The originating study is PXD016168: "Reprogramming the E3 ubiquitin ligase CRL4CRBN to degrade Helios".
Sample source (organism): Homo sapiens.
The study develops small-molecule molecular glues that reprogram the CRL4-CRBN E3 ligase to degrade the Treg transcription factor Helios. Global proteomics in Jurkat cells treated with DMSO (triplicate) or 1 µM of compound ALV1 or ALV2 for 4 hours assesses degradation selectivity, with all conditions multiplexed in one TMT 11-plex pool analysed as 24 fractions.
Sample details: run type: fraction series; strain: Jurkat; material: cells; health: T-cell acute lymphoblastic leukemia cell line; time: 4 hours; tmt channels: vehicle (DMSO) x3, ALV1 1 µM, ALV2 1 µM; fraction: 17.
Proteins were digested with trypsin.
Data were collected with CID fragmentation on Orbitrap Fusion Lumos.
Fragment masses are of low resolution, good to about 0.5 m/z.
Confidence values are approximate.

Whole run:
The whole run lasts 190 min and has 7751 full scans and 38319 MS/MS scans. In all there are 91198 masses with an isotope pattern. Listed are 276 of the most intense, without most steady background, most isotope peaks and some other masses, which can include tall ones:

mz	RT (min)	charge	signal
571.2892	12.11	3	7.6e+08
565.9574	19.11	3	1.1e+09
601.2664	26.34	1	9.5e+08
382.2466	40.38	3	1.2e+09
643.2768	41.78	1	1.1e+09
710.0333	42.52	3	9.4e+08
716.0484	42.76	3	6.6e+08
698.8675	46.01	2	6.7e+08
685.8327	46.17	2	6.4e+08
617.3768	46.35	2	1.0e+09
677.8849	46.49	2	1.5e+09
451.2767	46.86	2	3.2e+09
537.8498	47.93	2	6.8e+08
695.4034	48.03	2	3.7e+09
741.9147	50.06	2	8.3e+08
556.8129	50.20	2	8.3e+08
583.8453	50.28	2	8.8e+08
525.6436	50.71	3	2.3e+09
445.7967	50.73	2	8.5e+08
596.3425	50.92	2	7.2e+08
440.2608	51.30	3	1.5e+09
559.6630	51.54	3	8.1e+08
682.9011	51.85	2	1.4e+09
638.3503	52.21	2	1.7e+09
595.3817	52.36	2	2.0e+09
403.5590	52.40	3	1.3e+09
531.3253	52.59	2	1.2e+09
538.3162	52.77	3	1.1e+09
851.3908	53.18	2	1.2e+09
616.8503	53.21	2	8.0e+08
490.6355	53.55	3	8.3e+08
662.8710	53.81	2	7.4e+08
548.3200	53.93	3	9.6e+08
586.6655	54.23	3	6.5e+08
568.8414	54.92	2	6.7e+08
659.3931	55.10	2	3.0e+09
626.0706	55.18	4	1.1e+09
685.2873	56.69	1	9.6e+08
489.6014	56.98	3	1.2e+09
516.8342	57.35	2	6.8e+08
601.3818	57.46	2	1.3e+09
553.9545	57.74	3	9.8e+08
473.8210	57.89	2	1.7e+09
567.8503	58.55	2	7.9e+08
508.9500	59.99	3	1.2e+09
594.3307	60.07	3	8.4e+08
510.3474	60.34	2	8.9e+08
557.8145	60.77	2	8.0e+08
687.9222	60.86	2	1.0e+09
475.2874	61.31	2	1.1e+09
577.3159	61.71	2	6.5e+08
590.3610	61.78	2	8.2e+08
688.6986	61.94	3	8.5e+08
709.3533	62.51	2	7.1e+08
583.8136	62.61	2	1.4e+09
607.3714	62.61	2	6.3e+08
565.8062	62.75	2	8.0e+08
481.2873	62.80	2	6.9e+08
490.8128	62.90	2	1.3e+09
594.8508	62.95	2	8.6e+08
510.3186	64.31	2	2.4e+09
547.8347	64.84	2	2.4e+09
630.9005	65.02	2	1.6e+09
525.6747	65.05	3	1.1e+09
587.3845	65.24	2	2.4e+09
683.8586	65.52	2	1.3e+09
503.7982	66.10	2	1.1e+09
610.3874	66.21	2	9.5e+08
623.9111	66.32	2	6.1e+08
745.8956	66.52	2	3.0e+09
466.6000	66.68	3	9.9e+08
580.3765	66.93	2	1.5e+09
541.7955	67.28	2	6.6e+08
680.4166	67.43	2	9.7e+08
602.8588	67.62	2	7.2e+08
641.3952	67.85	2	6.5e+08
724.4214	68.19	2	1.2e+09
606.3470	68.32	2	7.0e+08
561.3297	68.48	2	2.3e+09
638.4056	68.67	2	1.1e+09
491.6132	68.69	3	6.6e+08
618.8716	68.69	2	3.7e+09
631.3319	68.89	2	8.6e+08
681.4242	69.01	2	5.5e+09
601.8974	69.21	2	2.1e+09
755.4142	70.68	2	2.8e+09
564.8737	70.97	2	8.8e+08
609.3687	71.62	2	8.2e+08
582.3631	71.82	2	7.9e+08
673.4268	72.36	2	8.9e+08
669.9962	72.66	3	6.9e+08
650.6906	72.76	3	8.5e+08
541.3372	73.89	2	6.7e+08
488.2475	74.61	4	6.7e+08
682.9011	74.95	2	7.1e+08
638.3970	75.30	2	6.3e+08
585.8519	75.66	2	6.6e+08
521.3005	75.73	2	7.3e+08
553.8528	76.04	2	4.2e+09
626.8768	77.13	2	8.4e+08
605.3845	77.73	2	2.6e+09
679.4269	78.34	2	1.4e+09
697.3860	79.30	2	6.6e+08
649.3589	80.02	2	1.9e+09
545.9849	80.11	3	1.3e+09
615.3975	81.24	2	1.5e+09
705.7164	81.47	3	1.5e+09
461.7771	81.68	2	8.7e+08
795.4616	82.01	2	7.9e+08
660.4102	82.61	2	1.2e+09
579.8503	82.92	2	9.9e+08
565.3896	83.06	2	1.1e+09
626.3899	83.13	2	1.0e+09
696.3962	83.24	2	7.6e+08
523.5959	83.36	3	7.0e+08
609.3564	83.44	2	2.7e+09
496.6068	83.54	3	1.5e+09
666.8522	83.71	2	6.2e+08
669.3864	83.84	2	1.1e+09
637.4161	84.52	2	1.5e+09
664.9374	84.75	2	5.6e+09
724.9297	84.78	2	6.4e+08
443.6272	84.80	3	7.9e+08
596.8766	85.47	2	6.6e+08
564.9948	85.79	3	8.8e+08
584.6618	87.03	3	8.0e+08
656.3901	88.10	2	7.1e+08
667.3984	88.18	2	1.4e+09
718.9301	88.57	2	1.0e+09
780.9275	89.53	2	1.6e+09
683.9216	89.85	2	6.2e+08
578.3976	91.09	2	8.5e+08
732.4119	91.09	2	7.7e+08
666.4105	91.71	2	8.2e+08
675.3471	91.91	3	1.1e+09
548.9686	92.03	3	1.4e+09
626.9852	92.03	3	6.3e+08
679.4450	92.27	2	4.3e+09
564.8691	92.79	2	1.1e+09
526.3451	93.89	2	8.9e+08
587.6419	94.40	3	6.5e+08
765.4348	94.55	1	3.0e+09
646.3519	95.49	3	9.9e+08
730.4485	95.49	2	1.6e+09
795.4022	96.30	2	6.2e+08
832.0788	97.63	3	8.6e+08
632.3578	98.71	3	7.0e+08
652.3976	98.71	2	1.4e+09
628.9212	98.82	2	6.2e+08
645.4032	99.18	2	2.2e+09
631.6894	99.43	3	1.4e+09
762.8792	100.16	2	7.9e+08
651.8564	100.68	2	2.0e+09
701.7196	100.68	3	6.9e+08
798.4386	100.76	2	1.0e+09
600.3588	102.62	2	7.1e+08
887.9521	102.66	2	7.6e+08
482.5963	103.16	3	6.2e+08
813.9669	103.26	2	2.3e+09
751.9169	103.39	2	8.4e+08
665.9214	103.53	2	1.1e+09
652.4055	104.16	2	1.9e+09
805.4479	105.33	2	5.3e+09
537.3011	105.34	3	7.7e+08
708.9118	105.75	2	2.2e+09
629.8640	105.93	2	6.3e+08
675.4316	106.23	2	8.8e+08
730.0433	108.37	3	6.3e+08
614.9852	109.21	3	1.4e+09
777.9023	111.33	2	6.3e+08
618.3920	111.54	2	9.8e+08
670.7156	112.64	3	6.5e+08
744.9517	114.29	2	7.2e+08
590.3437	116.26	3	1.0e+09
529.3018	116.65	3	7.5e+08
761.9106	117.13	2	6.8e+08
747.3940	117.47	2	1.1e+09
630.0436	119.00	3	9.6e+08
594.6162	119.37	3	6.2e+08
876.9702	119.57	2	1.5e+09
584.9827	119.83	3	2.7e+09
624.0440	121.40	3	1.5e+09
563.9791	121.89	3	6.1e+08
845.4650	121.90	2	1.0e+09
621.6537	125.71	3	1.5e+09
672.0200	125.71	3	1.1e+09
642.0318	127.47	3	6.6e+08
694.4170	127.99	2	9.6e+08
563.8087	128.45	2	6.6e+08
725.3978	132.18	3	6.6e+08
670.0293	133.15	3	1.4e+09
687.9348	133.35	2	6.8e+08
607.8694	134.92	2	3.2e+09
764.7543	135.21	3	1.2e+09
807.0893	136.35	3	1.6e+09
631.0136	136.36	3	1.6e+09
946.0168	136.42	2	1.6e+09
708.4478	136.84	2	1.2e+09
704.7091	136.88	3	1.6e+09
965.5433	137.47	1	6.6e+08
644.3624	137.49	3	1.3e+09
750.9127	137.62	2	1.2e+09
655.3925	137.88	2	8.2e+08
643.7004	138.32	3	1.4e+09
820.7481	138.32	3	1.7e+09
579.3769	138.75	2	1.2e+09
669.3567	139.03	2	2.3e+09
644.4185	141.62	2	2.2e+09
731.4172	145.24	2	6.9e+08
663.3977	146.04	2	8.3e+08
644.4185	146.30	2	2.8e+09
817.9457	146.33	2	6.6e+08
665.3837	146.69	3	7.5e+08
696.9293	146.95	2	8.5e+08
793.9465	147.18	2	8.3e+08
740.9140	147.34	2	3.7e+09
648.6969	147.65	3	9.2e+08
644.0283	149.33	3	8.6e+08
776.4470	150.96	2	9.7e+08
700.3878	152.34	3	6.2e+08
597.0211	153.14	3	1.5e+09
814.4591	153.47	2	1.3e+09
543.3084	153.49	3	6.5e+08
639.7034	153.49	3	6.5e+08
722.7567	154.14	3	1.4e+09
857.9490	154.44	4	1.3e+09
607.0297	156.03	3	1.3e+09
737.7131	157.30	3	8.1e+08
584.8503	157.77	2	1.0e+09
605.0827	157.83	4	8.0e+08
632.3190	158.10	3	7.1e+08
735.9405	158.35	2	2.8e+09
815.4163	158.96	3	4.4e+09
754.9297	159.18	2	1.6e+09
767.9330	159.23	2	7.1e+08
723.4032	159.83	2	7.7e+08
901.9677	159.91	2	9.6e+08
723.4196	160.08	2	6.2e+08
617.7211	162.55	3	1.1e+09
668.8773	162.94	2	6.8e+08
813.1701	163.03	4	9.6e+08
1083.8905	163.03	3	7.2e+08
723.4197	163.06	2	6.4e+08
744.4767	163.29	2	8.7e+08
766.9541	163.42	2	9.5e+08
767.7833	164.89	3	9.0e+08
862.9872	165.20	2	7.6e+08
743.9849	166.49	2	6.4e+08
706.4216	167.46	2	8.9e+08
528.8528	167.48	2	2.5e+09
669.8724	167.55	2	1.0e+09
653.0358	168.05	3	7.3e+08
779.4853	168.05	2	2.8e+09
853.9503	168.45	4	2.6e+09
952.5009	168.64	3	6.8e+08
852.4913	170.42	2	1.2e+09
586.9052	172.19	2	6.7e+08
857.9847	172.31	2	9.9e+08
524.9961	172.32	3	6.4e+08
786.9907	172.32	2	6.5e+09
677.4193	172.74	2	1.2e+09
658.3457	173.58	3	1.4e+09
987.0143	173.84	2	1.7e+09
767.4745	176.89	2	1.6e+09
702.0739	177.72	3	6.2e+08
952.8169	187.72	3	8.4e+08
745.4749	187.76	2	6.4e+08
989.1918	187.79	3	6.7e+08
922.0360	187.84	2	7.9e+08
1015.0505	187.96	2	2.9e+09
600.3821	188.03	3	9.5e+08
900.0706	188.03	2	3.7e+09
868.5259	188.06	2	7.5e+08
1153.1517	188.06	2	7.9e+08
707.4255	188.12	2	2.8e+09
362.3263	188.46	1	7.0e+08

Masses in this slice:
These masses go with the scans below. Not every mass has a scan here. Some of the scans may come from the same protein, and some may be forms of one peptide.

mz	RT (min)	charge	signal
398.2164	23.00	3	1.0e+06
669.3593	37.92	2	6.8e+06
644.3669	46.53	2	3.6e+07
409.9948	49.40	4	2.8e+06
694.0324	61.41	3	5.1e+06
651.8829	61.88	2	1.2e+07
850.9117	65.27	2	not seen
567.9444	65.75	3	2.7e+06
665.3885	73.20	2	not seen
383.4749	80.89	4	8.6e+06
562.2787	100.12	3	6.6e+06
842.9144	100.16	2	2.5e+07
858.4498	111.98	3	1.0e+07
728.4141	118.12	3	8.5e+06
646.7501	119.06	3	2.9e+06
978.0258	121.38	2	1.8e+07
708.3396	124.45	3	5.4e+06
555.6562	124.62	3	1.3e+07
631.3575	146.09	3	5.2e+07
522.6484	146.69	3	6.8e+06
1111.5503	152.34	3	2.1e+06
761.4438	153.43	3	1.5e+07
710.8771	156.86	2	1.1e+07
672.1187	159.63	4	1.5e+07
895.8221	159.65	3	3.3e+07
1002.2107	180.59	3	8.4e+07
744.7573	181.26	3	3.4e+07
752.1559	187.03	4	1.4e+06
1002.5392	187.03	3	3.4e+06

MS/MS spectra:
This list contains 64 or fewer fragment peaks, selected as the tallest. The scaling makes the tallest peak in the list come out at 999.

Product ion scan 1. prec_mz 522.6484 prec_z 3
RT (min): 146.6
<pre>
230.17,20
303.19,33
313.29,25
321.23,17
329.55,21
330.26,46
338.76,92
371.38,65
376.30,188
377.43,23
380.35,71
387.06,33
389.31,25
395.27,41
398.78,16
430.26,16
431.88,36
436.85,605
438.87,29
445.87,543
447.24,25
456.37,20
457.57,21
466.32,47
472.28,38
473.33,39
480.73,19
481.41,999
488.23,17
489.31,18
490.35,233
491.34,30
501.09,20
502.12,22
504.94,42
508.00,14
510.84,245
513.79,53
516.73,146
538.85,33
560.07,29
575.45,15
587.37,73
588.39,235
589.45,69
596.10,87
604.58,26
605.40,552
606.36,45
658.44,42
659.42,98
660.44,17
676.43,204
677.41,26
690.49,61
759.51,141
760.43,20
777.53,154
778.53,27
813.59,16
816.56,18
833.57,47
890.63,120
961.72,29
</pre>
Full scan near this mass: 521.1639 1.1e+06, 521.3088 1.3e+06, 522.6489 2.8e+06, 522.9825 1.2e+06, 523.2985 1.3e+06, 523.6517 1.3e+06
Fragment matches: 303.19 -> y3^2 | 338.76 -> y4^2 | 376.30 -> y1 | 377.43 -> y1 isotope | 389.31 -> b5^2 | 395.27 -> y5^2 | 436.85 -> b6-18^2 | 438.87 -> y6^2 | 445.87 -> b6^2 | 473.33 -> y2-17 | 481.41 -> b7^2 | 490.35 -> y2 | 491.34 -> y2 isotope | 516.73 -> p-18^3 | 538.85 -> b8^2 | 588.39 -> y3-17 | 596.10 -> b9^2 | 605.40 -> y3 | 606.36 -> y3 isotope | 658.44 -> y4-18 | 659.42 -> y4-17 | 660.44 -> y4-17 isotope | 676.43 -> y4 | 677.41 -> y4 isotope | 690.49 -> b4 | 759.51 -> b5-18 | 760.43 -> b5-18 isotope | 777.53 -> b5 | 778.53 -> b5 isotope | 890.63 -> b6 | 961.72 -> b7
Peptide: (tmt)-VLFTSLADNK(tmt), probability 0.99

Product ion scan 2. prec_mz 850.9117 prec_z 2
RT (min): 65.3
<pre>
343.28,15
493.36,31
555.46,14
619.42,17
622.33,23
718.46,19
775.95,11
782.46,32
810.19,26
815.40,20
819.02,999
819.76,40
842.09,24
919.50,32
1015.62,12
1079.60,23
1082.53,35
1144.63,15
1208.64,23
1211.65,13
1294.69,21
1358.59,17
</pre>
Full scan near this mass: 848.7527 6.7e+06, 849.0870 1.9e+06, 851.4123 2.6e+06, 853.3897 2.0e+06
Fragment matches: 343.28 -> b1 | 493.36 -> y4 | 619.42 -> b3 | 622.33 -> y5 | 782.46 -> b4 | 842.09 -> p-18^2 | 919.50 -> y8 | 1079.60 -> b7 | 1082.53 -> y9 | 1208.64 -> b8 | 1294.69 -> a9 | 1358.59 -> y11
Peptide: (tmt)-LM(ox)EYPAEENGFR, probability 0.90

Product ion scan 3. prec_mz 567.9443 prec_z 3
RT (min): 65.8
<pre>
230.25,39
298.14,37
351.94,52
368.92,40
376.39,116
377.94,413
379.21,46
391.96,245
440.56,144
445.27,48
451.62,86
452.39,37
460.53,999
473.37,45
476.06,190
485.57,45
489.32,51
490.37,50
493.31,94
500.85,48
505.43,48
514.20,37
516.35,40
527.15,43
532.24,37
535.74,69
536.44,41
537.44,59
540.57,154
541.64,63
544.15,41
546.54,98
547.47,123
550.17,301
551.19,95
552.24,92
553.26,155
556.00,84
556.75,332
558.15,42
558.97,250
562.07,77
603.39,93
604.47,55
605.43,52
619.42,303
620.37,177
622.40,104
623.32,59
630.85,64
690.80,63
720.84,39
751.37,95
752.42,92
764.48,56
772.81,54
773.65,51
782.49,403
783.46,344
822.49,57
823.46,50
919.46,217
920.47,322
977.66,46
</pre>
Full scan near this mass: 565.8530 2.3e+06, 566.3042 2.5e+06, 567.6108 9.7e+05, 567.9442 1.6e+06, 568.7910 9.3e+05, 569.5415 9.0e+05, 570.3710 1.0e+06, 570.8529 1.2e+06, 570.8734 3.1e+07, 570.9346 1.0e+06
Fragment matches: 376.39 -> y6^2 | 379.21 -> y3 | 391.96 -> b4^2 | 460.53 -> y8^2 | 476.06 -> b6^2 | 493.31 -> y4 | 540.57 -> b7^2 | 619.42 -> b3 | 622.40 -> y5 | 751.37 -> y6 | 782.49 -> b4 | 822.49 -> y7 | 919.46 -> y8
Peptide: (tmt)-LM(ox)EYPAEENGFR as its M+1 isotope, probability 0.99

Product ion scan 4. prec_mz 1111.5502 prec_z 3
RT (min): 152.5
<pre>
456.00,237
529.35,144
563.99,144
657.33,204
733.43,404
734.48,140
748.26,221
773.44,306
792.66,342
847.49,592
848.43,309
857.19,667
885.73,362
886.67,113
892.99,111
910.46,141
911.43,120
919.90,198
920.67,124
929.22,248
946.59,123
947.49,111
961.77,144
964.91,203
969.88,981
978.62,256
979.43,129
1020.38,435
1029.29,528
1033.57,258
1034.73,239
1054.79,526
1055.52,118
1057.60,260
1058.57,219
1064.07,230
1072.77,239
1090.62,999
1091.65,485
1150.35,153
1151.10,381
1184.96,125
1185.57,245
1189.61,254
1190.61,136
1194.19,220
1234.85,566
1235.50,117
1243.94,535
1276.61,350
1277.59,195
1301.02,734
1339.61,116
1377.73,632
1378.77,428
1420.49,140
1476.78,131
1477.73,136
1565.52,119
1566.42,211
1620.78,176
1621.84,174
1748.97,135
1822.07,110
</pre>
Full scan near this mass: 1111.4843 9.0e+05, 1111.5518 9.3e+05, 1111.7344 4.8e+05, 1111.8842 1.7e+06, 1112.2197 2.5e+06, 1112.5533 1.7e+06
Fragment matches: 456.00 -> b7^2 | 529.35 -> b8^2 | 563.99 -> b9^2 | 733.43 -> y6 | 734.48 -> y6 isotope | 773.44 -> b6 | 792.66 -> b14^2 | 847.49 -> y7 | 848.43 -> y7 isotope | 857.19 -> b15^2 | 885.73 -> b16^2 | 910.46 -> b7 | 929.22 -> b17^2 | 946.59 -> y8 | 978.62 -> b18^2 | 1029.29 -> b19^2 | 1033.57 -> y9 | 1054.79 -> y21^2 | 1057.60 -> b8 | 1058.57 -> b8 isotope | 1072.77 -> b20^2 | 1090.62 -> y10 | 1091.65 -> y10 isotope | 1189.61 -> y11 | 1190.61 -> y11 isotope | 1194.19 -> b23^2 | 1234.85 -> b24-18^2 | 1243.94 -> b24^2 | 1276.61 -> y12 | 1277.59 -> y12 isotope | 1301.02 -> b25^2 | 1377.73 -> y13 | 1378.77 -> y13 isotope | 1476.78 -> y14 | 1477.73 -> y14 isotope | 1620.78 -> y16 | 1621.84 -> y16 isotope
Peptide: (tmt)-TEQGGAHFS(-h2o)VSSLAEGSVTSVGSVNPAENFR, probability 0.75 or (tmt)-TEQGGAHFSVSS(-h2o)LAEGSVTSVGSVNPAENFR, probability 0.05 or (tmt)-TEQGGAHFSVS(-h2o)SLAEGSVTSVGSVNPAENFR, probability 0.05
The site of the modification is ambiguous.

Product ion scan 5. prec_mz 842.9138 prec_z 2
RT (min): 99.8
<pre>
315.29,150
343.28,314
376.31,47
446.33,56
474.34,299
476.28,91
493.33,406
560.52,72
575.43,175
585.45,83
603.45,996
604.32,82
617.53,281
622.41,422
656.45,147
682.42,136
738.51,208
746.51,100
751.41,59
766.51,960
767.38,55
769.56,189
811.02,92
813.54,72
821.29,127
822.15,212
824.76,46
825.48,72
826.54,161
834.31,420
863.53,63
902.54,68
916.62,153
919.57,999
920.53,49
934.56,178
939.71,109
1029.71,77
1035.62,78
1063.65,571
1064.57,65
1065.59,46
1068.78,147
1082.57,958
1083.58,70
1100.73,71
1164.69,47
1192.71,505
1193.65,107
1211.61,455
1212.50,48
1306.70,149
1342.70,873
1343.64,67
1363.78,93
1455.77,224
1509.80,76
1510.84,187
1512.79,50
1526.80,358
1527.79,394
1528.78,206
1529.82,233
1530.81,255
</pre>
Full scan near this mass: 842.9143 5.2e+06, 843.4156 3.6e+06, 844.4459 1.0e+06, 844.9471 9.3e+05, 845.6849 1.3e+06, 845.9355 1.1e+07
Relative to scan 2, this peptide measures about 16.00 Da lighter. Shared peaks include scan 2's b1, y4, y5, y8 and y9. Shifted by that mass: that scan's b3 to 603.45, b4 to 766.51, b7 to 1063.65, b8 to 1192.71, y11 to 1342.70.
Fragment matches: 315.29 -> a1 | 343.28 -> b1 | 376.31 -> y6^2 | 446.33 -> a2 | 474.34 -> b2 | 476.28 -> y4-17 | 493.33 -> y4 | 575.43 -> a3 | 585.45 -> b3-18 | 603.45 -> b3 | 604.32 -> b3 isotope | 622.41 -> y5 | 738.51 -> a4 | 751.41 -> y6 | 766.51 -> b4 | 767.38 -> b4 isotope | 834.31 -> p-18^2 | 863.53 -> b5 | 902.54 -> y8-17 | 916.62 -> b6-18 | 919.57 -> y8 | 920.53 -> y8 isotope | 934.56 -> b6 | 1035.62 -> a7 | 1063.65 -> b7 | 1082.57 -> y9 | 1083.58 -> y9 isotope | 1164.69 -> a8 | 1192.71 -> b8 | 1211.61 -> y10 | 1212.50 -> y10 isotope | 1306.70 -> b9 | 1342.70 -> y11 | 1343.64 -> y11 isotope | 1363.78 -> b10 | 1510.84 -> b11
Peptide: (tmt)-LMEYPAEENGFR, probability 0.99

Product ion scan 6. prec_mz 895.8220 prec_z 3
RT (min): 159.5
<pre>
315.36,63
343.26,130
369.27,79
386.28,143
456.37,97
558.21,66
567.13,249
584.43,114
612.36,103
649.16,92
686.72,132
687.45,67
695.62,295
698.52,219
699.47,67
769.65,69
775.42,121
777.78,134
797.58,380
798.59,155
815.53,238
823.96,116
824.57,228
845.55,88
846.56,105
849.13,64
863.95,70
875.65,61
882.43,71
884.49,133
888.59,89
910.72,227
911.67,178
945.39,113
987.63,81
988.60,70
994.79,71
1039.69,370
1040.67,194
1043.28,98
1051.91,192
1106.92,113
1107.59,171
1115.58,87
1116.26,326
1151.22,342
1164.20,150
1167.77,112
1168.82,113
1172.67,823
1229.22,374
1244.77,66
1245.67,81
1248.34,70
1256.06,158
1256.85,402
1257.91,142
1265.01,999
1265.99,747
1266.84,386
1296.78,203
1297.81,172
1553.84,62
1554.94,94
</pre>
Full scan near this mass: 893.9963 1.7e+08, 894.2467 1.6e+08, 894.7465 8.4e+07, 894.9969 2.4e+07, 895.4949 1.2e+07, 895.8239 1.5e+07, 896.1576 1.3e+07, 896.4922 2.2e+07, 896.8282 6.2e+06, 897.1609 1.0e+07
Fragment matches: 343.26 -> b1 | 369.27 -> y3-17 | 386.28 -> y3 | 456.37 -> b2 | 567.13 -> y9^2 | 584.43 -> b3 | 612.36 -> y5-17 | 649.16 -> b9^2 | 695.62 -> y11^2 | 698.52 -> b4 | 699.47 -> b4 isotope | 769.65 -> a5 | 775.42 -> y6-17 | 777.78 -> b11^2 | 797.58 -> b5 | 798.59 -> b5 isotope | 823.96 -> y13^2 | 888.59 -> y14^2 or y7-17 | 910.72 -> b6 | 945.39 -> y15^2 | 987.63 -> y8-17 | 994.79 -> y16^2 | 1039.69 -> b7 | 1040.67 -> b7 isotope | 1051.91 -> y17^2 | 1115.58 -> y18^2 | 1167.77 -> b8 | 1244.77 -> y10-17 | 1256.06 -> b19^2 | 1296.78 -> b9 | 1297.81 -> b9 isotope | 1553.84 -> b11
Peptide: (tmt)-LLQNVLEQEQEQVLYSRPNR, probability 0.99

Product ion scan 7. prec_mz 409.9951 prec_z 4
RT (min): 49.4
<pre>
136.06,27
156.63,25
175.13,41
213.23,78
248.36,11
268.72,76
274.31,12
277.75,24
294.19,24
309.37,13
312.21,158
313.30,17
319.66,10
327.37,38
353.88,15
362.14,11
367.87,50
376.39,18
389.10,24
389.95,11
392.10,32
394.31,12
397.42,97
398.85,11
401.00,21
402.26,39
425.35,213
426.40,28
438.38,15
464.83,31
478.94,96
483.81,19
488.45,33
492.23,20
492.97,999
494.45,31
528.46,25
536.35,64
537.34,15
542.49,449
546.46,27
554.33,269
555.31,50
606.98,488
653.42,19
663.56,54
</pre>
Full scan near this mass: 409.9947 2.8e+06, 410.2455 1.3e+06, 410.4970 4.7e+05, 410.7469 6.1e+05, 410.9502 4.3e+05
Fragment matches: 136.06 -> Imm-Y | 156.63 -> y2^2 | 175.13 -> y1 | 277.75 -> y4^2 | 312.21 -> y2 | 327.37 -> y5^2 | 367.87 -> b2^2 | 425.35 -> y3 | 426.40 -> y3 isotope | 492.97 -> b4^2 | 542.49 -> b5^2 | 554.33 -> y4 | 555.31 -> y4 isotope | 606.98 -> b6^2 | 663.56 -> b7^2
Peptide: (tmt)-K(tmt)FSYVELHR, probability 0.99

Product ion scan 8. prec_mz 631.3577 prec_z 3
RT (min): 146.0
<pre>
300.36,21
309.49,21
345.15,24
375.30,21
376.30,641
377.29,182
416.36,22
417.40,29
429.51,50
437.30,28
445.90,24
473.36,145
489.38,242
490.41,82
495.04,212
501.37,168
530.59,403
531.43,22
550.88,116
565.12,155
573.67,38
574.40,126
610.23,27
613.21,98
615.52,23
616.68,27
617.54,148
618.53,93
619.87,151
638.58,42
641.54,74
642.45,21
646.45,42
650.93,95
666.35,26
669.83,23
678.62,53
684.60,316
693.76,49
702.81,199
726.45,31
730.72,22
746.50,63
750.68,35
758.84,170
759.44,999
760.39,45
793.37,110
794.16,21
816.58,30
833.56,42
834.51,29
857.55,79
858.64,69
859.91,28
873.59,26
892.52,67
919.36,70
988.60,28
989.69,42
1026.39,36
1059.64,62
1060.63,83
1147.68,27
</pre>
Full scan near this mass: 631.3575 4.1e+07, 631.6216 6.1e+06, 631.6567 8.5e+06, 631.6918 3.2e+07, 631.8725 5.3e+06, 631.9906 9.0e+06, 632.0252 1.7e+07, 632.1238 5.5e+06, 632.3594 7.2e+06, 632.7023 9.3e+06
Fragment matches: 376.30 -> y1 | 377.29 -> y1 isotope | 489.38 -> y2 | 490.41 -> y2 isotope | 495.04 -> b7^2 | 530.59 -> b8^2 | 565.12 -> b9-18^2 | 617.54 -> y3 | 641.54 -> b4 | 642.45 -> b4 isotope | 702.81 -> b11^2 | 746.50 -> y4 | 758.84 -> b12^2 | 833.56 -> y5 | 834.51 -> y5 isotope | 857.55 -> b6 | 988.60 -> b7 | 1059.64 -> b8 | 1147.68 -> y8-17
Peptide: (tmt)-VQALSEMASEQLK(tmt), probability 0.99

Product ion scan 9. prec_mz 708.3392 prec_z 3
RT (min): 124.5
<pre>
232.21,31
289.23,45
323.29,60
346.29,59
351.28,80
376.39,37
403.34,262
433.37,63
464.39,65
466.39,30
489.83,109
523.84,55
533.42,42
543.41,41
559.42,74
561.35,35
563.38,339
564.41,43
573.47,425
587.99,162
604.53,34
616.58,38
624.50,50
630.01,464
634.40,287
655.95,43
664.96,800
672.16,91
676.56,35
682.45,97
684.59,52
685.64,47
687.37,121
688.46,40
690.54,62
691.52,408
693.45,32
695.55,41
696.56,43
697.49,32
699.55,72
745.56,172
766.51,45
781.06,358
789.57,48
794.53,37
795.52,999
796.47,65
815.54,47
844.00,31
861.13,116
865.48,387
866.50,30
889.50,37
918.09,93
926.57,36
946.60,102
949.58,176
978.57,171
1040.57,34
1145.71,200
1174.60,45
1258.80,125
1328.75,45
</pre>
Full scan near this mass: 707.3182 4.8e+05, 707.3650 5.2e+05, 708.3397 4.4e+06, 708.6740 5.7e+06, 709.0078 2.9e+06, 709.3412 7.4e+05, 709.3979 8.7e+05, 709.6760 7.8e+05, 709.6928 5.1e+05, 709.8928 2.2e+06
Fragment matches: 232.21 -> y2 | 289.23 -> y3 | 346.29 -> y4 | 403.34 -> y5 | 433.37 -> y9^2 | 489.83 -> y10^2 | 563.38 -> y6 | 564.41 -> y6 isotope | 573.47 -> b8^2 | 587.99 -> y12^2 | 616.58 -> y13^2 | 630.01 -> b9^2 | 634.40 -> y7 | 664.96 -> y14^2 | 682.45 -> b3 | 687.37 -> y8-18 | 745.56 -> b11^2 | 781.06 -> b12^2 | 795.52 -> b4 | 796.47 -> b4 isotope | 861.13 -> b13^2 | 865.48 -> y9 | 866.50 -> y9 isotope | 889.50 -> b14^2 | 918.09 -> b15^2 | 946.60 -> b16^2 | 949.58 -> b6 | 978.57 -> y10 | 1145.71 -> b8 | 1174.60 -> y12 | 1258.80 -> b9 | 1328.75 -> y14
Peptide: (tmt)-EYC(cam)LPGPVLC(cam)AAC(cam)GGGGR, probability 0.99

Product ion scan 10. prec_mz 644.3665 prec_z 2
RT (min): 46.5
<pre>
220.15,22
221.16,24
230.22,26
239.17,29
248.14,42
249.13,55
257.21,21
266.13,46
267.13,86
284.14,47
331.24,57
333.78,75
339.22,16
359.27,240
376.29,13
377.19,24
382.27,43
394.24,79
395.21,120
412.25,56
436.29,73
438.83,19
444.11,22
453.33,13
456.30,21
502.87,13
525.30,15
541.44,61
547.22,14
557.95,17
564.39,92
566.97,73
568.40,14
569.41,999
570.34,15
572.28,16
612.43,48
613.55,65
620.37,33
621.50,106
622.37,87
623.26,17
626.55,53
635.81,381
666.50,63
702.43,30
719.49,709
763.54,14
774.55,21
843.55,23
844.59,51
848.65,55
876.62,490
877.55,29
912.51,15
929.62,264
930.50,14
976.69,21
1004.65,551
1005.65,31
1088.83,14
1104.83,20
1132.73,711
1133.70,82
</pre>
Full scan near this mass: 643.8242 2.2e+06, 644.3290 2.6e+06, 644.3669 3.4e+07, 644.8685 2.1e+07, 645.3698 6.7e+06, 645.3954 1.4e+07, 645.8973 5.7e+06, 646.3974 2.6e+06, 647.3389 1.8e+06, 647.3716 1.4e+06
Fragment matches: 266.13 -> y2-18 | 267.13 -> y2-17 | 284.14 -> y2 | 331.24 -> a1 | 359.27 -> b1 | 394.24 -> y3-18 | 395.21 -> y3-17 | 412.25 -> y3 | 456.30 -> b2 | 541.44 -> a3 | 569.41 -> b3 | 570.34 -> b3 isotope | 622.37 -> y5 | 623.26 -> y5 isotope | 635.81 -> p-18^2 | 666.50 -> b4 | 702.43 -> y6-17 | 719.49 -> y6 | 763.54 -> b5 | 848.65 -> a6 | 876.62 -> b6 | 877.55 -> b6 isotope | 929.62 -> y8 | 930.50 -> y8 isotope | 976.69 -> a7 | 1004.65 -> b7 | 1005.65 -> b7 isotope | 1132.73 -> b8 | 1133.70 -> b8 isotope
Peptide: (tmt)-EPLPPIQQH, probability 0.99

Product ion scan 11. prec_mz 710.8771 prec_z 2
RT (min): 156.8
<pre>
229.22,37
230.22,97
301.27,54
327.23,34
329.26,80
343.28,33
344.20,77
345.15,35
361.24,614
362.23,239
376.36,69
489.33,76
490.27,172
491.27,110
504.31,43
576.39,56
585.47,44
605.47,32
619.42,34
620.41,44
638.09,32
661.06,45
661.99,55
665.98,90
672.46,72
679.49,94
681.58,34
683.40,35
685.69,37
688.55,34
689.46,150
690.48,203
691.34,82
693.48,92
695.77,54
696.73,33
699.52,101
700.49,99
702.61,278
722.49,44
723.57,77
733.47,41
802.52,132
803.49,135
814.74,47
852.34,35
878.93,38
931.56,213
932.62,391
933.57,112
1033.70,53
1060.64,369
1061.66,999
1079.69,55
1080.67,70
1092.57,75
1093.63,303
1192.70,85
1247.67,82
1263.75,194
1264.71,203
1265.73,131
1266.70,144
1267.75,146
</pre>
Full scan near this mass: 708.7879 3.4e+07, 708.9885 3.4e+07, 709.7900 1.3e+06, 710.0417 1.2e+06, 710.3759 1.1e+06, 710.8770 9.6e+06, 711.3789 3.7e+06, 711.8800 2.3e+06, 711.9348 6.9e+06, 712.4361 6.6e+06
Fragment matches: 301.27 -> a1 | 329.26 -> b1 | 343.28 -> y2-18 | 344.20 -> y2-17 | 361.24 -> y2 | 489.33 -> b2 | 490.27 -> y3 | 576.39 -> b3 | 619.42 -> y4 | 689.46 -> b4 | 802.52 -> b5 | 931.56 -> b6 | 932.62 -> y7 | 933.57 -> y7 isotope | 1060.64 -> b7 | 1092.57 -> y8
Peptide: (tmt)-VC(cam)SLLEEWR, probability 0.99

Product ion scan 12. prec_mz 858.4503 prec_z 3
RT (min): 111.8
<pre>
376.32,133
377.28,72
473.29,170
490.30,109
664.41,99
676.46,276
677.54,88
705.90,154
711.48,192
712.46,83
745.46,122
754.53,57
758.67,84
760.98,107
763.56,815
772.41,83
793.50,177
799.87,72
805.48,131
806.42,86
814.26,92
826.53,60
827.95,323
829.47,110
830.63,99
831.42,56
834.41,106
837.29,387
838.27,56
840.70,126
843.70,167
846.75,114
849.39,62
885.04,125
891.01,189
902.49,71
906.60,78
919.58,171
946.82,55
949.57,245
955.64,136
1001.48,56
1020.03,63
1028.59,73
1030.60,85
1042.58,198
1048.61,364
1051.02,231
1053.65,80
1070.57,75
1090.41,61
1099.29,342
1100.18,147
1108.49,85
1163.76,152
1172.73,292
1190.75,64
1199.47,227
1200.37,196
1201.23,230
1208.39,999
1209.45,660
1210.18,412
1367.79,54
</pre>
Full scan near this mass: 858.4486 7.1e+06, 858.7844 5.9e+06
Fragment matches: 376.32 -> y1 | 490.30 -> y2 | 664.41 -> b4 | 676.46 -> y4 | 677.54 -> y4 isotope | 705.90 -> b8^2 | 754.53 -> b9-18^2 | 760.98 -> y9^2 | 763.56 -> b9^2 | 793.50 -> b5 | 805.48 -> y5 | 806.42 -> y5 isotope | 827.95 -> b10^2 | 834.41 -> y10^2 | 885.04 -> b11^2 | 891.01 -> y11^2 | 902.49 -> y6-17 | 906.60 -> b6 | 919.58 -> y6 | 946.82 -> y12-18^2 | 949.57 -> b12^2 | 955.64 -> y12^2 | 1020.03 -> y13^2 | 1030.60 -> y7-18 | 1042.58 -> b14^2 | 1048.61 -> y7 | 1053.65 -> b7 | 1070.57 -> y14^2 | 1099.29 -> y15^2 | 1163.76 -> y8
Peptide: (tmt)-FGTEELFK(tmt)DENEGENK(tmt), probability 0.99

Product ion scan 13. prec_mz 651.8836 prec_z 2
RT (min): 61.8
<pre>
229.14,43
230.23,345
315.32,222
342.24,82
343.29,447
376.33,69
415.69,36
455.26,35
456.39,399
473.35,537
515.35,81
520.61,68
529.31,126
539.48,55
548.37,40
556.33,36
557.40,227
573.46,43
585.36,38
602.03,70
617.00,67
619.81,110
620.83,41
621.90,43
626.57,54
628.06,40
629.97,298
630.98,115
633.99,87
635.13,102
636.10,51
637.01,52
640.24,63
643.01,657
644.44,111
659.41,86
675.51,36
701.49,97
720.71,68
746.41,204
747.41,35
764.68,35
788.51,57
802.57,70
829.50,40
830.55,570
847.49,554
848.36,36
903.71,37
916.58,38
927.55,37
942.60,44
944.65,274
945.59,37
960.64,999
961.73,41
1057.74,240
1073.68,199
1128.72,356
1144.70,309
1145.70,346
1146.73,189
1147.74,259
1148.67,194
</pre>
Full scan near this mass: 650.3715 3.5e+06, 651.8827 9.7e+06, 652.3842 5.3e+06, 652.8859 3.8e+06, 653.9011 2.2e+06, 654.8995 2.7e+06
Fragment matches: 229.14 -> y2-17 | 315.32 -> a1 | 342.24 -> y3-17 | 343.29 -> b1 | 455.26 -> y4-18 | 456.39 -> b2 | 473.35 -> y4 | 529.31 -> a3 | 539.48 -> b3-18 | 557.40 -> b3 | 585.36 -> y5-17 | 626.57 -> b4-18 | 643.01 -> p-18^2 | 644.44 -> b4 | 659.41 -> y6 | 701.49 -> b5 | 746.41 -> y7 | 747.41 -> y7 isotope | 802.57 -> a6 | 829.50 -> y8-18 | 830.55 -> b6 | 847.49 -> y8 | 848.36 -> y8 isotope | 916.58 -> a7 | 927.55 -> b7-17 | 942.60 -> y9-18 | 944.65 -> b7 | 945.59 -> b7 isotope | 960.64 -> y9 | 961.73 -> y9 isotope | 1057.74 -> b8 | 1128.72 -> b9
Peptide: (tmt)-ILTSGENLAR, probability 0.99

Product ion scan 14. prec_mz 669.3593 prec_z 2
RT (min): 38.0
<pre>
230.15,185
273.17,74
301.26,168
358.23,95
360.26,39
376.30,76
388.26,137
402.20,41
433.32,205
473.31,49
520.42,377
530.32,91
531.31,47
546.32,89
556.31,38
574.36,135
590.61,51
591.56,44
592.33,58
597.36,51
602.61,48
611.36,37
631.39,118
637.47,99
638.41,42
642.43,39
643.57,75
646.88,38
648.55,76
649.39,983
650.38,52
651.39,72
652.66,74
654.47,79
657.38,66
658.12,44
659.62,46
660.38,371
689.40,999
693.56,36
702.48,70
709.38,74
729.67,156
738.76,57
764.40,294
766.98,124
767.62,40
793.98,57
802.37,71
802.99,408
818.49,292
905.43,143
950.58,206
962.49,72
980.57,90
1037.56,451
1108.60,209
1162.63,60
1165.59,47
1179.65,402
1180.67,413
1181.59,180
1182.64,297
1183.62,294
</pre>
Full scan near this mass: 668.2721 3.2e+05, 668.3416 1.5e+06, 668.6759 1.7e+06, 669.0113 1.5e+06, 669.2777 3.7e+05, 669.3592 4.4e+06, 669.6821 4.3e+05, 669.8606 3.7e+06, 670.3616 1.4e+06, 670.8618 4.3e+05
Fragment matches: 273.17 -> a1 | 301.26 -> b1 | 358.23 -> y1-18 | 360.26 -> a2 | 376.30 -> y1 | 388.26 -> b2 | 433.32 -> y2 | 520.42 -> y3 | 546.32 -> a3 | 556.31 -> b3-18 | 574.36 -> b3 | 631.39 -> y4-18 | 649.39 -> y4 | 650.38 -> y4 isotope | 660.38 -> p-18^2 | 689.40 -> b4 | 764.40 -> y5 | 818.49 -> b5 | 905.43 -> b6 | 950.58 -> y6 | 962.49 -> b7 | 1037.56 -> y7
Peptide: (tmt)-ASWDESGK(tmt), probability 0.99

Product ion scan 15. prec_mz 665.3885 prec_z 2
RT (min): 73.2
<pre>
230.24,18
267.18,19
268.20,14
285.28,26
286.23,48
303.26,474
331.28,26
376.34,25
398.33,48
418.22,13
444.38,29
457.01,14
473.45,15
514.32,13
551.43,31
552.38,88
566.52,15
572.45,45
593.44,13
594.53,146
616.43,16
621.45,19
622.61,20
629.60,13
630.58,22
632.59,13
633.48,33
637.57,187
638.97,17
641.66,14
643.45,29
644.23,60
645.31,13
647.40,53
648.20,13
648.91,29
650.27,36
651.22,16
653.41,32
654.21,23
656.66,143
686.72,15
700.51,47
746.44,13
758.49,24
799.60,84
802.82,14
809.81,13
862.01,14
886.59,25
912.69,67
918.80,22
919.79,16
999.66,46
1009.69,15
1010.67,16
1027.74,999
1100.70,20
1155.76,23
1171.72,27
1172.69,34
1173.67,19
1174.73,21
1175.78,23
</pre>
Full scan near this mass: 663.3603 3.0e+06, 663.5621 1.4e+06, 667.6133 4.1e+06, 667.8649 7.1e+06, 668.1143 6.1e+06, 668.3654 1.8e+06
Fragment matches: 285.28 -> y2-18 | 286.23 -> y2-17 | 303.26 -> y2 | 331.28 -> b1 | 444.38 -> b2 | 572.45 -> b3 | 630.58 -> y5 | 656.66 -> p-18^2 | 700.51 -> b4 | 758.49 -> y6 | 799.60 -> b5 | 886.59 -> y7 | 912.69 -> b6 | 1027.74 -> b7 | 1155.76 -> b8
Peptide: (tmt)-TLQQVLDQR, probability 0.99

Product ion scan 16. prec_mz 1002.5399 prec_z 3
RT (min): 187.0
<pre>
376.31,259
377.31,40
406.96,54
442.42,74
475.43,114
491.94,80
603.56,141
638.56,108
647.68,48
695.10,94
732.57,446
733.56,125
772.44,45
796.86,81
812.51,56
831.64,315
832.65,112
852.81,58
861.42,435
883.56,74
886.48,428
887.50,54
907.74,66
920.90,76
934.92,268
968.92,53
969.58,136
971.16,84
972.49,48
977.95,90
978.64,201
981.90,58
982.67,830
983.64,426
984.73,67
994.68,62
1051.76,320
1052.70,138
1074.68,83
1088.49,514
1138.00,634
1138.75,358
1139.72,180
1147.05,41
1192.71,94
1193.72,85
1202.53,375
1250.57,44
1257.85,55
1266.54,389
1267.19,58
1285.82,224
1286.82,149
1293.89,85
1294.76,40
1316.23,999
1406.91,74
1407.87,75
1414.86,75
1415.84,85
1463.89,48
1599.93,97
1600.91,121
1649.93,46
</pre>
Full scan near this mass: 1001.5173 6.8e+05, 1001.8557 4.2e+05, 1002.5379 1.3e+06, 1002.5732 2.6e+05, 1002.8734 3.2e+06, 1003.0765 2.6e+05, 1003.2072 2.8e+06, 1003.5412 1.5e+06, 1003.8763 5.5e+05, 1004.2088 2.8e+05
Fragment matches: 376.31 -> y1 | 377.31 -> y1 isotope | 406.96 -> b5^2 | 442.42 -> b6^2 | 475.43 -> y2 | 491.94 -> b7^2 | 603.56 -> y3 | 638.56 -> b10-18^2 | 647.68 -> b10^2 | 695.10 -> b11-18^2 | 732.57 -> y4 | 733.56 -> y4 isotope | 796.86 -> b13^2 | 812.51 -> b5 | 831.64 -> y5 | 832.65 -> y5 isotope | 861.42 -> b14^2 | 883.56 -> b6 | 907.74 -> y14^2 | 934.92 -> b15^2 | 977.95 -> b16^2 | 982.67 -> b7 | 983.64 -> b7 isotope | 994.68 -> y6 | 1051.76 -> y7 | 1052.70 -> y7 isotope | 1088.49 -> b18^2 | 1138.00 -> b19^2 | 1138.75 -> y8 | 1139.72 -> y8 isotope | 1192.71 -> b9 | 1193.72 -> b9 isotope | 1202.53 -> b20^2 | 1266.54 -> b21^2 | 1285.82 -> y9 | 1286.82 -> y9 isotope | 1293.89 -> b10 | 1294.76 -> b10 isotope | 1406.91 -> b11 | 1407.87 -> b11 isotope | 1414.86 -> y10 | 1463.89 -> b12 | 1599.93 -> y12
Peptide: (tmt)-THTQDAVPLTLGQEFSGYVQ(deam)QVK(tmt), probability 0.95

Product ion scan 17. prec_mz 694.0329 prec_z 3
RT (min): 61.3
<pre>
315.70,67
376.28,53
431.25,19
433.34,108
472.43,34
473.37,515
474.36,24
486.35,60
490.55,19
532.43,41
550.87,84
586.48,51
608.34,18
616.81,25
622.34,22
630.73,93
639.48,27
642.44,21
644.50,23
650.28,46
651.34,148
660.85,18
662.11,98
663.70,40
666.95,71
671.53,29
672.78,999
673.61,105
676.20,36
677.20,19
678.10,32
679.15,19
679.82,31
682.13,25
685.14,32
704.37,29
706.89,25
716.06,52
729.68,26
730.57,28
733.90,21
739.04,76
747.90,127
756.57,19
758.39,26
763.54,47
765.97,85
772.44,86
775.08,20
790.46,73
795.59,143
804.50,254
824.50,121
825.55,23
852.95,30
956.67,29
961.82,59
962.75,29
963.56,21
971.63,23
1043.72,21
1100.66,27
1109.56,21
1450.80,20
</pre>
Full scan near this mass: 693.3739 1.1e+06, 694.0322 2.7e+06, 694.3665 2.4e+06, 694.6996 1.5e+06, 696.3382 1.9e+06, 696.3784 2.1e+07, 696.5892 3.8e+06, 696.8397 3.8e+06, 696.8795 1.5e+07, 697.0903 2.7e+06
Fragment matches: 315.70 -> b3^2 | 376.28 -> y1 | 473.37 -> y2 | 474.36 -> y2 isotope | 486.35 -> b6^2 | 550.87 -> b7^2 | 586.48 -> y3 | 630.73 -> b8^2 | 704.37 -> b9^2 | 747.90 -> b10^2 | 795.59 -> b11-18^2 | 804.50 -> b11^2 | 824.50 -> b5-18 | 852.95 -> b12^2 | 971.63 -> b6 | 1100.66 -> b7 | 1109.56 -> y7 | 1450.80 -> y10
Peptide: (tmt)-REDVLEEC(cam)M(ox)SLPK(tmt), probability 0.99

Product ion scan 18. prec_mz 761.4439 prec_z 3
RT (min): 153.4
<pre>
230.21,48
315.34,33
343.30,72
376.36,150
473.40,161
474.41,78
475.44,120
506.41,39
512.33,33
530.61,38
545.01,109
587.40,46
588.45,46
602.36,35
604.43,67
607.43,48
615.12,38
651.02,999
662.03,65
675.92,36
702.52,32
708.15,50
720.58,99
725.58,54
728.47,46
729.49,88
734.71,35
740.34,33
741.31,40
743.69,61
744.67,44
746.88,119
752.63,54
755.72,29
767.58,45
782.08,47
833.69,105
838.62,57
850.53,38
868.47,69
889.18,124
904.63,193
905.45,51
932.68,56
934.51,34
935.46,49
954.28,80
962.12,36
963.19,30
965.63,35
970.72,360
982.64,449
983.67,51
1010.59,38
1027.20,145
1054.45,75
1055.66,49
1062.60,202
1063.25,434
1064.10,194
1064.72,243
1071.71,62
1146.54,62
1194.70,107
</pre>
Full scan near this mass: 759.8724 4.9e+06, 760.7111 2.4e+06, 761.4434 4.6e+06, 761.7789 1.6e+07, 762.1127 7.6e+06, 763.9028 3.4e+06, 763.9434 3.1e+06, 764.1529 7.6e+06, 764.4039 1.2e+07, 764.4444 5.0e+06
Fragment matches: 315.34 -> a1 | 343.30 -> b1 | 376.36 -> y1 | 475.44 -> y2 | 506.41 -> b2 | 545.01 -> b7^2 | 604.43 -> y3 | 607.43 -> b3 | 651.02 -> b9^2 | 675.92 -> y9^2 | 702.52 -> b4-18 | 708.15 -> b10^2 | 720.58 -> b4 | 725.58 -> y10^2 | 767.58 -> y4 | 782.08 -> y11^2 | 833.69 -> b5 | 838.62 -> y12^2 | 850.53 -> y5-18 | 868.47 -> y5 | 889.18 -> y13^2 | 904.63 -> b13^2 | 932.68 -> b6 | 954.28 -> b14^2 | 965.63 -> y6-17 | 970.72 -> y14^2 | 982.64 -> y6 | 983.67 -> y6 isotope | 1071.71 -> b7-17 | 1194.70 -> y8
Peptide: (tmt)-LYTLIVRPDNTYEVK(tmt), probability 0.99

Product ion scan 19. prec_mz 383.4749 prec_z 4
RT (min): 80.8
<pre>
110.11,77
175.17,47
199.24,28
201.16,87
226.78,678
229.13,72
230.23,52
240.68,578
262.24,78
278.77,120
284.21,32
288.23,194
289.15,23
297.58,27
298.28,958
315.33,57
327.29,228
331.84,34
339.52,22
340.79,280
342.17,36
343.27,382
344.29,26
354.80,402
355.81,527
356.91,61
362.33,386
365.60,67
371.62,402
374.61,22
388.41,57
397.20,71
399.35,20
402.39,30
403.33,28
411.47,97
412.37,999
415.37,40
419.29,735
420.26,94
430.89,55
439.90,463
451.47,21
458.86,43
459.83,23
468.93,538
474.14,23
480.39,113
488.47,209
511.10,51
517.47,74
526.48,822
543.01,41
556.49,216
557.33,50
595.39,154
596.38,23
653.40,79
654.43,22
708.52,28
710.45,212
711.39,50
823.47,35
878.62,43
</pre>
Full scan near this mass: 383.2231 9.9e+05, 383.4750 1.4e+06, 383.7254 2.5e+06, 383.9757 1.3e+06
Fragment matches: 110.11 -> Imm-H | 175.17 -> y1 | 240.68 -> b2^2 | 278.77 -> y4^2 | 288.23 -> y2 | 298.28 -> b3^2 | 315.33 -> a1 | 327.29 -> y5^2 | 343.27 -> b1 | 354.80 -> b4^2 | 355.81 -> y6^2 | 371.62 -> b8^3 | 411.47 -> b5^2 | 412.37 -> y7^2 | 419.29 -> y3 | 420.26 -> y3 isotope | 439.90 -> b6^2 | 468.93 -> y8^2 | 480.39 -> b2 | 488.47 -> b7^2 | 526.48 -> y9^2 | 556.49 -> y4 | 557.33 -> y4 isotope | 595.39 -> b3 | 596.38 -> b3 isotope | 653.40 -> y5 | 654.43 -> y5 isotope | 708.52 -> b4 | 710.45 -> y6 | 711.39 -> y6 isotope | 823.47 -> y7 | 878.62 -> b6
Peptide: (tmt)-LHDLLGPHMLR, probability 0.99

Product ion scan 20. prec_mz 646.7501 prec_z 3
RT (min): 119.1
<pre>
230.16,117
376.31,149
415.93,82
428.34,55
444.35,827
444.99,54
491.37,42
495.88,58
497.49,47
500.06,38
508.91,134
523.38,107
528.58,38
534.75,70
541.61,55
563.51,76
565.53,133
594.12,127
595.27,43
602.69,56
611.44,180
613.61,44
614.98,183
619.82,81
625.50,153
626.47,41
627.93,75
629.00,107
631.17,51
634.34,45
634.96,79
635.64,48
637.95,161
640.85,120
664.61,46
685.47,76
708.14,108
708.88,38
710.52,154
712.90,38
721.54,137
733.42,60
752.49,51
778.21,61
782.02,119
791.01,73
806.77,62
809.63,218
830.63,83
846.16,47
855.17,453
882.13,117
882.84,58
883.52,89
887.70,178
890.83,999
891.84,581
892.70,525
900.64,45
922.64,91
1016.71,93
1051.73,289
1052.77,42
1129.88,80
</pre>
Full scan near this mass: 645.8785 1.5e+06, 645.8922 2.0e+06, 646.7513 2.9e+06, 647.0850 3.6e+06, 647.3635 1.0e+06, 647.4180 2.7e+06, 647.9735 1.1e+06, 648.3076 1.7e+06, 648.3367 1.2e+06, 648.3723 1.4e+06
Fragment matches: 376.31 -> y1 | 415.93 -> y3^2 | 444.35 -> y4^2 | 497.49 -> b3 | 508.91 -> y5^2 | 565.53 -> y6^2 | 611.44 -> b4 | 614.98 -> y7^2 | 640.85 -> p-18^3 | 664.61 -> y8^2 | 710.52 -> b5 | 721.54 -> y9^2 | 778.21 -> y10^2 | 782.02 -> b11^2 | 806.77 -> y11^2 | 809.63 -> b6 | 830.63 -> y3 | 887.70 -> y4 | 922.64 -> b7 | 1016.71 -> y5 | 1051.73 -> b8 | 1052.77 -> b8 isotope | 1129.88 -> y6
Peptide: (tmt)-PGLNVVLEGPK(tmt)K(tmt), probability 0.99

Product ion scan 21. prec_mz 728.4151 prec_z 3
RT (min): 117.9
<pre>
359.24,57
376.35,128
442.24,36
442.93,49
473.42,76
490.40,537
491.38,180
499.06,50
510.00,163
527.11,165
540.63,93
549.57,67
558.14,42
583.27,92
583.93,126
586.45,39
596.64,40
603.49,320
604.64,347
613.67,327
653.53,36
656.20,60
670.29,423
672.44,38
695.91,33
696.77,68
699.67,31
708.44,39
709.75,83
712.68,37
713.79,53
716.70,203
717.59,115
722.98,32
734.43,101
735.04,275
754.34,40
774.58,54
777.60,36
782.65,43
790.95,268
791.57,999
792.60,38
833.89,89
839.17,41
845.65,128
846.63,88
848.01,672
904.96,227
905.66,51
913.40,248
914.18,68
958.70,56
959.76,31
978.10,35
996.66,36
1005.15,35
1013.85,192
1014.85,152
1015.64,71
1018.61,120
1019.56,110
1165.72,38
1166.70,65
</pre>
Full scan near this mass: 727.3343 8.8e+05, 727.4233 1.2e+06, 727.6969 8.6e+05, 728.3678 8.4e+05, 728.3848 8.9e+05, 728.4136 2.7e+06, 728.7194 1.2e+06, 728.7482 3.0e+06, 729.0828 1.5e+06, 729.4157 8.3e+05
Fragment matches: 376.35 -> y1 | 473.42 -> y2-17 | 490.40 -> y2 | 491.38 -> y2 isotope | 549.57 -> b7^2 | 603.49 -> y3 | 604.64 -> b8-18^2 | 613.67 -> b8^2 | 670.29 -> b9^2 | 716.70 -> y4 | 717.59 -> y4 isotope | 734.43 -> b10^2 | 790.95 -> b11^2 | 845.65 -> y5 | 846.63 -> y5 isotope | 913.40 -> y13^2 | 958.70 -> y6 | 959.76 -> y6 isotope | 996.66 -> b6
Peptide: (tmt)-QVHEC(cam)LTQLELINK(tmt), probability 0.99

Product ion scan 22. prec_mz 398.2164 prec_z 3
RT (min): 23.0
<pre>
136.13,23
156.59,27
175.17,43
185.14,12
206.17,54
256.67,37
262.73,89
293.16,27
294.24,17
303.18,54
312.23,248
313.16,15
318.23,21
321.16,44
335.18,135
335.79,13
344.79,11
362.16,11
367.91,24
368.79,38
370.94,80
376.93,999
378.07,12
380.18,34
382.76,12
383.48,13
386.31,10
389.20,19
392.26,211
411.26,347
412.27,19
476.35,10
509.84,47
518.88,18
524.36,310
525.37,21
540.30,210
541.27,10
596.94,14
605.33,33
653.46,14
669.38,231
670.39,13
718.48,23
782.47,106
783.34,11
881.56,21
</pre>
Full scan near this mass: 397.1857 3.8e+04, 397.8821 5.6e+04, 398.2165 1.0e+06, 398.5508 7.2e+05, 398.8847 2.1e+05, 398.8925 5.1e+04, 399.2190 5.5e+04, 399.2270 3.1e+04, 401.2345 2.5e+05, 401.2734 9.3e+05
Fragment matches: 136.13 -> Imm-Y | 156.59 -> y2^2 | 175.17 -> y1 | 206.17 -> y3^2 | 262.73 -> y4^2 | 312.23 -> y2 | 318.23 -> y5-18^2 | 335.18 -> b3^2 | 411.26 -> y3 | 412.27 -> y3 isotope | 509.84 -> b6^2 | 524.36 -> y4 | 525.37 -> y4 isotope | 540.30 -> b2 | 541.27 -> b2 isotope | 653.46 -> y5 | 669.38 -> b3 | 670.39 -> b3 isotope | 782.47 -> b4 | 783.34 -> b4 isotope | 881.56 -> b5
Peptide: (tmt)-M(ox)YELVHR, probability 0.99

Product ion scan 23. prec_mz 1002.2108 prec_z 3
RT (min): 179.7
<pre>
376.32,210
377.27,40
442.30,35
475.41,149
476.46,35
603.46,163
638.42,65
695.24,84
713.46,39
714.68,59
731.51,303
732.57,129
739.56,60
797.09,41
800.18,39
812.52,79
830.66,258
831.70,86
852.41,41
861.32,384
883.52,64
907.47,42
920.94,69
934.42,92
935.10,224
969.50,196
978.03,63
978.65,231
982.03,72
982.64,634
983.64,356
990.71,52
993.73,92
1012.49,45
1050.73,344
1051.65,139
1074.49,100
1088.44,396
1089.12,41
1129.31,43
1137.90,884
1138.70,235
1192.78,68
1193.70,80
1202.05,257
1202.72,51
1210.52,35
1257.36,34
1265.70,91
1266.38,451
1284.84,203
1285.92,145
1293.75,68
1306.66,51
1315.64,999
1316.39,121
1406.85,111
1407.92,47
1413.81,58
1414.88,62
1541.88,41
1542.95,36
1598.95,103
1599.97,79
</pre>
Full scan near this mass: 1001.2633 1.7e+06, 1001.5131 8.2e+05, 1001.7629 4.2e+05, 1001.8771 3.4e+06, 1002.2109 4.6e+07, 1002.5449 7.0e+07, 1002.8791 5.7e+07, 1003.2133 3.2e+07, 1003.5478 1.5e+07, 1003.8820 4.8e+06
Against scan 16, this peptide measures about 0.99 Da lighter. Shared peaks include that scan's b11, b14^2, b16^2, b18^2, b20^2, y1, y2 and y3.
Fragment matches: 376.32 -> y1 | 377.27 -> y1 isotope | 442.30 -> b6^2 | 475.41 -> y2 | 476.46 -> y2 isotope | 603.46 -> y3 | 695.24 -> b11-18^2 | 713.46 -> y4-18 | 731.51 -> y4 | 800.18 -> y12^2 | 812.52 -> b5 | 830.66 -> y5 | 831.70 -> y5 isotope | 861.32 -> b14^2 | 883.52 -> b6 | 934.42 -> b15^2 | 978.03 -> b16^2 | 982.64 -> b7 | 983.64 -> b7 isotope | 993.73 -> y6 | 1050.73 -> y7 | 1051.65 -> y7 isotope | 1088.44 -> b18^2 | 1137.90 -> b19^2 or y8 | 1192.78 -> b9 | 1202.05 -> b20^2 | 1265.70 -> b21^2 | 1284.84 -> y9 | 1285.92 -> y9 isotope | 1293.75 -> b10 | 1315.64 -> b22^2 | 1406.85 -> b11 | 1407.92 -> b11 isotope | 1413.81 -> y10 | 1414.88 -> y10 isotope | 1541.88 -> y11 | 1542.95 -> y11 isotope | 1598.95 -> y12 | 1599.97 -> y12 isotope
Peptide: (tmt)-THTQDAVPLTLGQEFSGYVQQVK(tmt), probability 0.99

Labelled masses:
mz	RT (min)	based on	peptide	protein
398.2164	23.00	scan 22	(tmt)-M(ox)YELVHR	GLE1
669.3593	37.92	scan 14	(tmt)-ASWDESGK(tmt)	FAAP100
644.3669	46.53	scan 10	(tmt)-EPLPPIQQH	XRCC5
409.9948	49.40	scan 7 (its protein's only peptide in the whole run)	(tmt)-K(tmt)FSYVELHR	SLC25A40 (rests on one peptide)
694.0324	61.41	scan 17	(tmt)-REDVLEEC(cam)M(ox)SLPK(tmt)	GLE1
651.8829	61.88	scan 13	(tmt)-ILTSGENLAR	LANCL1
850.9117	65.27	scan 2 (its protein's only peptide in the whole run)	(tmt)-LM(ox)EYPAEENGFR	ATG5 (rests on one peptide)
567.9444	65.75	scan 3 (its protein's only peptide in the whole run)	(tmt)-LM(ox)EYPAEENGFR as its M+1 isotope	ATG5 (rests on one peptide)
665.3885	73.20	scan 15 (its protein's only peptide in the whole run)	(tmt)-TLQQVLDQR	DFFA (rests on one peptide)
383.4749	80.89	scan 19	(tmt)-LHDLLGPHMLR	CHD3 (or a close relative)
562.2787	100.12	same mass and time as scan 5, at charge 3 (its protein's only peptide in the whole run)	(tmt)-LMEYPAEENGFR	ATG5 (rests on one peptide)
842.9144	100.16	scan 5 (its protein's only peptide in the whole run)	(tmt)-LMEYPAEENGFR	ATG5 (rests on one peptide)
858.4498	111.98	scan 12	(tmt)-FGTEELFK(tmt)DENEGENK(tmt)	CHD3
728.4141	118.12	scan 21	(tmt)-QVHEC(cam)LTQLELINK(tmt)	SYNE1
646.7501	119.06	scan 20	(tmt)-PGLNVVLEGPK(tmt)K(tmt)	EBNA1BP2
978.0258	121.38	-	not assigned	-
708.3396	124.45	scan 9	(tmt)-EYC(cam)LPGPVLC(cam)AAC(cam)GGGGR	FAAP100
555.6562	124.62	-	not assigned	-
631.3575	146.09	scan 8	(tmt)-VQALSEMASEQLK(tmt)	GLE1
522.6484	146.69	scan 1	(tmt)-VLFTSLADNK(tmt)	SYNE1
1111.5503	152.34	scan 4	(tmt)-TEQGGAHFS(-h2o)VSSLAEGSVTSVGSVNPAENFR (site uncertain)	XRCC5
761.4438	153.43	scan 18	(tmt)-LYTLIVRPDNTYEVK(tmt)	CALR
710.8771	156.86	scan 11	(tmt)-VC(cam)SLLEEWR	SYNE1
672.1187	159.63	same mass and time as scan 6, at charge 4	(tmt)-LLQNVLEQEQEQVLYSRPNR	SYNE1
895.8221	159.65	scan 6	(tmt)-LLQNVLEQEQEQVLYSRPNR	SYNE1
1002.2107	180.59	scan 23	(tmt)-THTQDAVPLTLGQEFSGYVQQVK(tmt)	FH
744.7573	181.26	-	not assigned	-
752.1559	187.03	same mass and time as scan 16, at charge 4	(tmt)-THTQDAVPLTLGQEFSGYVQ(deam)QVK(tmt)	FH
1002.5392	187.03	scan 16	(tmt)-THTQDAVPLTLGQEFSGYVQ(deam)QVK(tmt)	FH

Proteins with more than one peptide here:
- Scans 1, 6, 11 and 21: 4 peptides of Nesprin-1 (SYNE1, Q8NF91). These scans cover residues 6312-6331, 6495-6504, 8048-8061 and 8534-8542 of its 8797 residues.
- Scans 4 and 10: 2 peptides of X-ray repair cross-complementing protein 5 (XRCC5, P13010). These scans cover residues 503-511 and 569-599 of its 732 residues.
- Scans 8, 17 and 22: 3 peptides of mRNA export factor GLE1 (GLE1, Q53GS7). These scans cover residues 32-44, 134-140 and 158-170 of its 698 residues.
- Scans 9 and 14: 2 peptides of Fanconi anemia core complex-associated protein 100 (FAAP100, Q0VG06). These scans cover residues 326-333 and 340-357 of its 881 residues.
- Scans 12 and 19: 2 peptides of Chromodomain-helicase-DNA-binding protein 3 (CHD3, Q12873). These scans cover residues 956-966 and 1231-1246 of its 2000 residues. 1 of the peptides could also come from a close relative.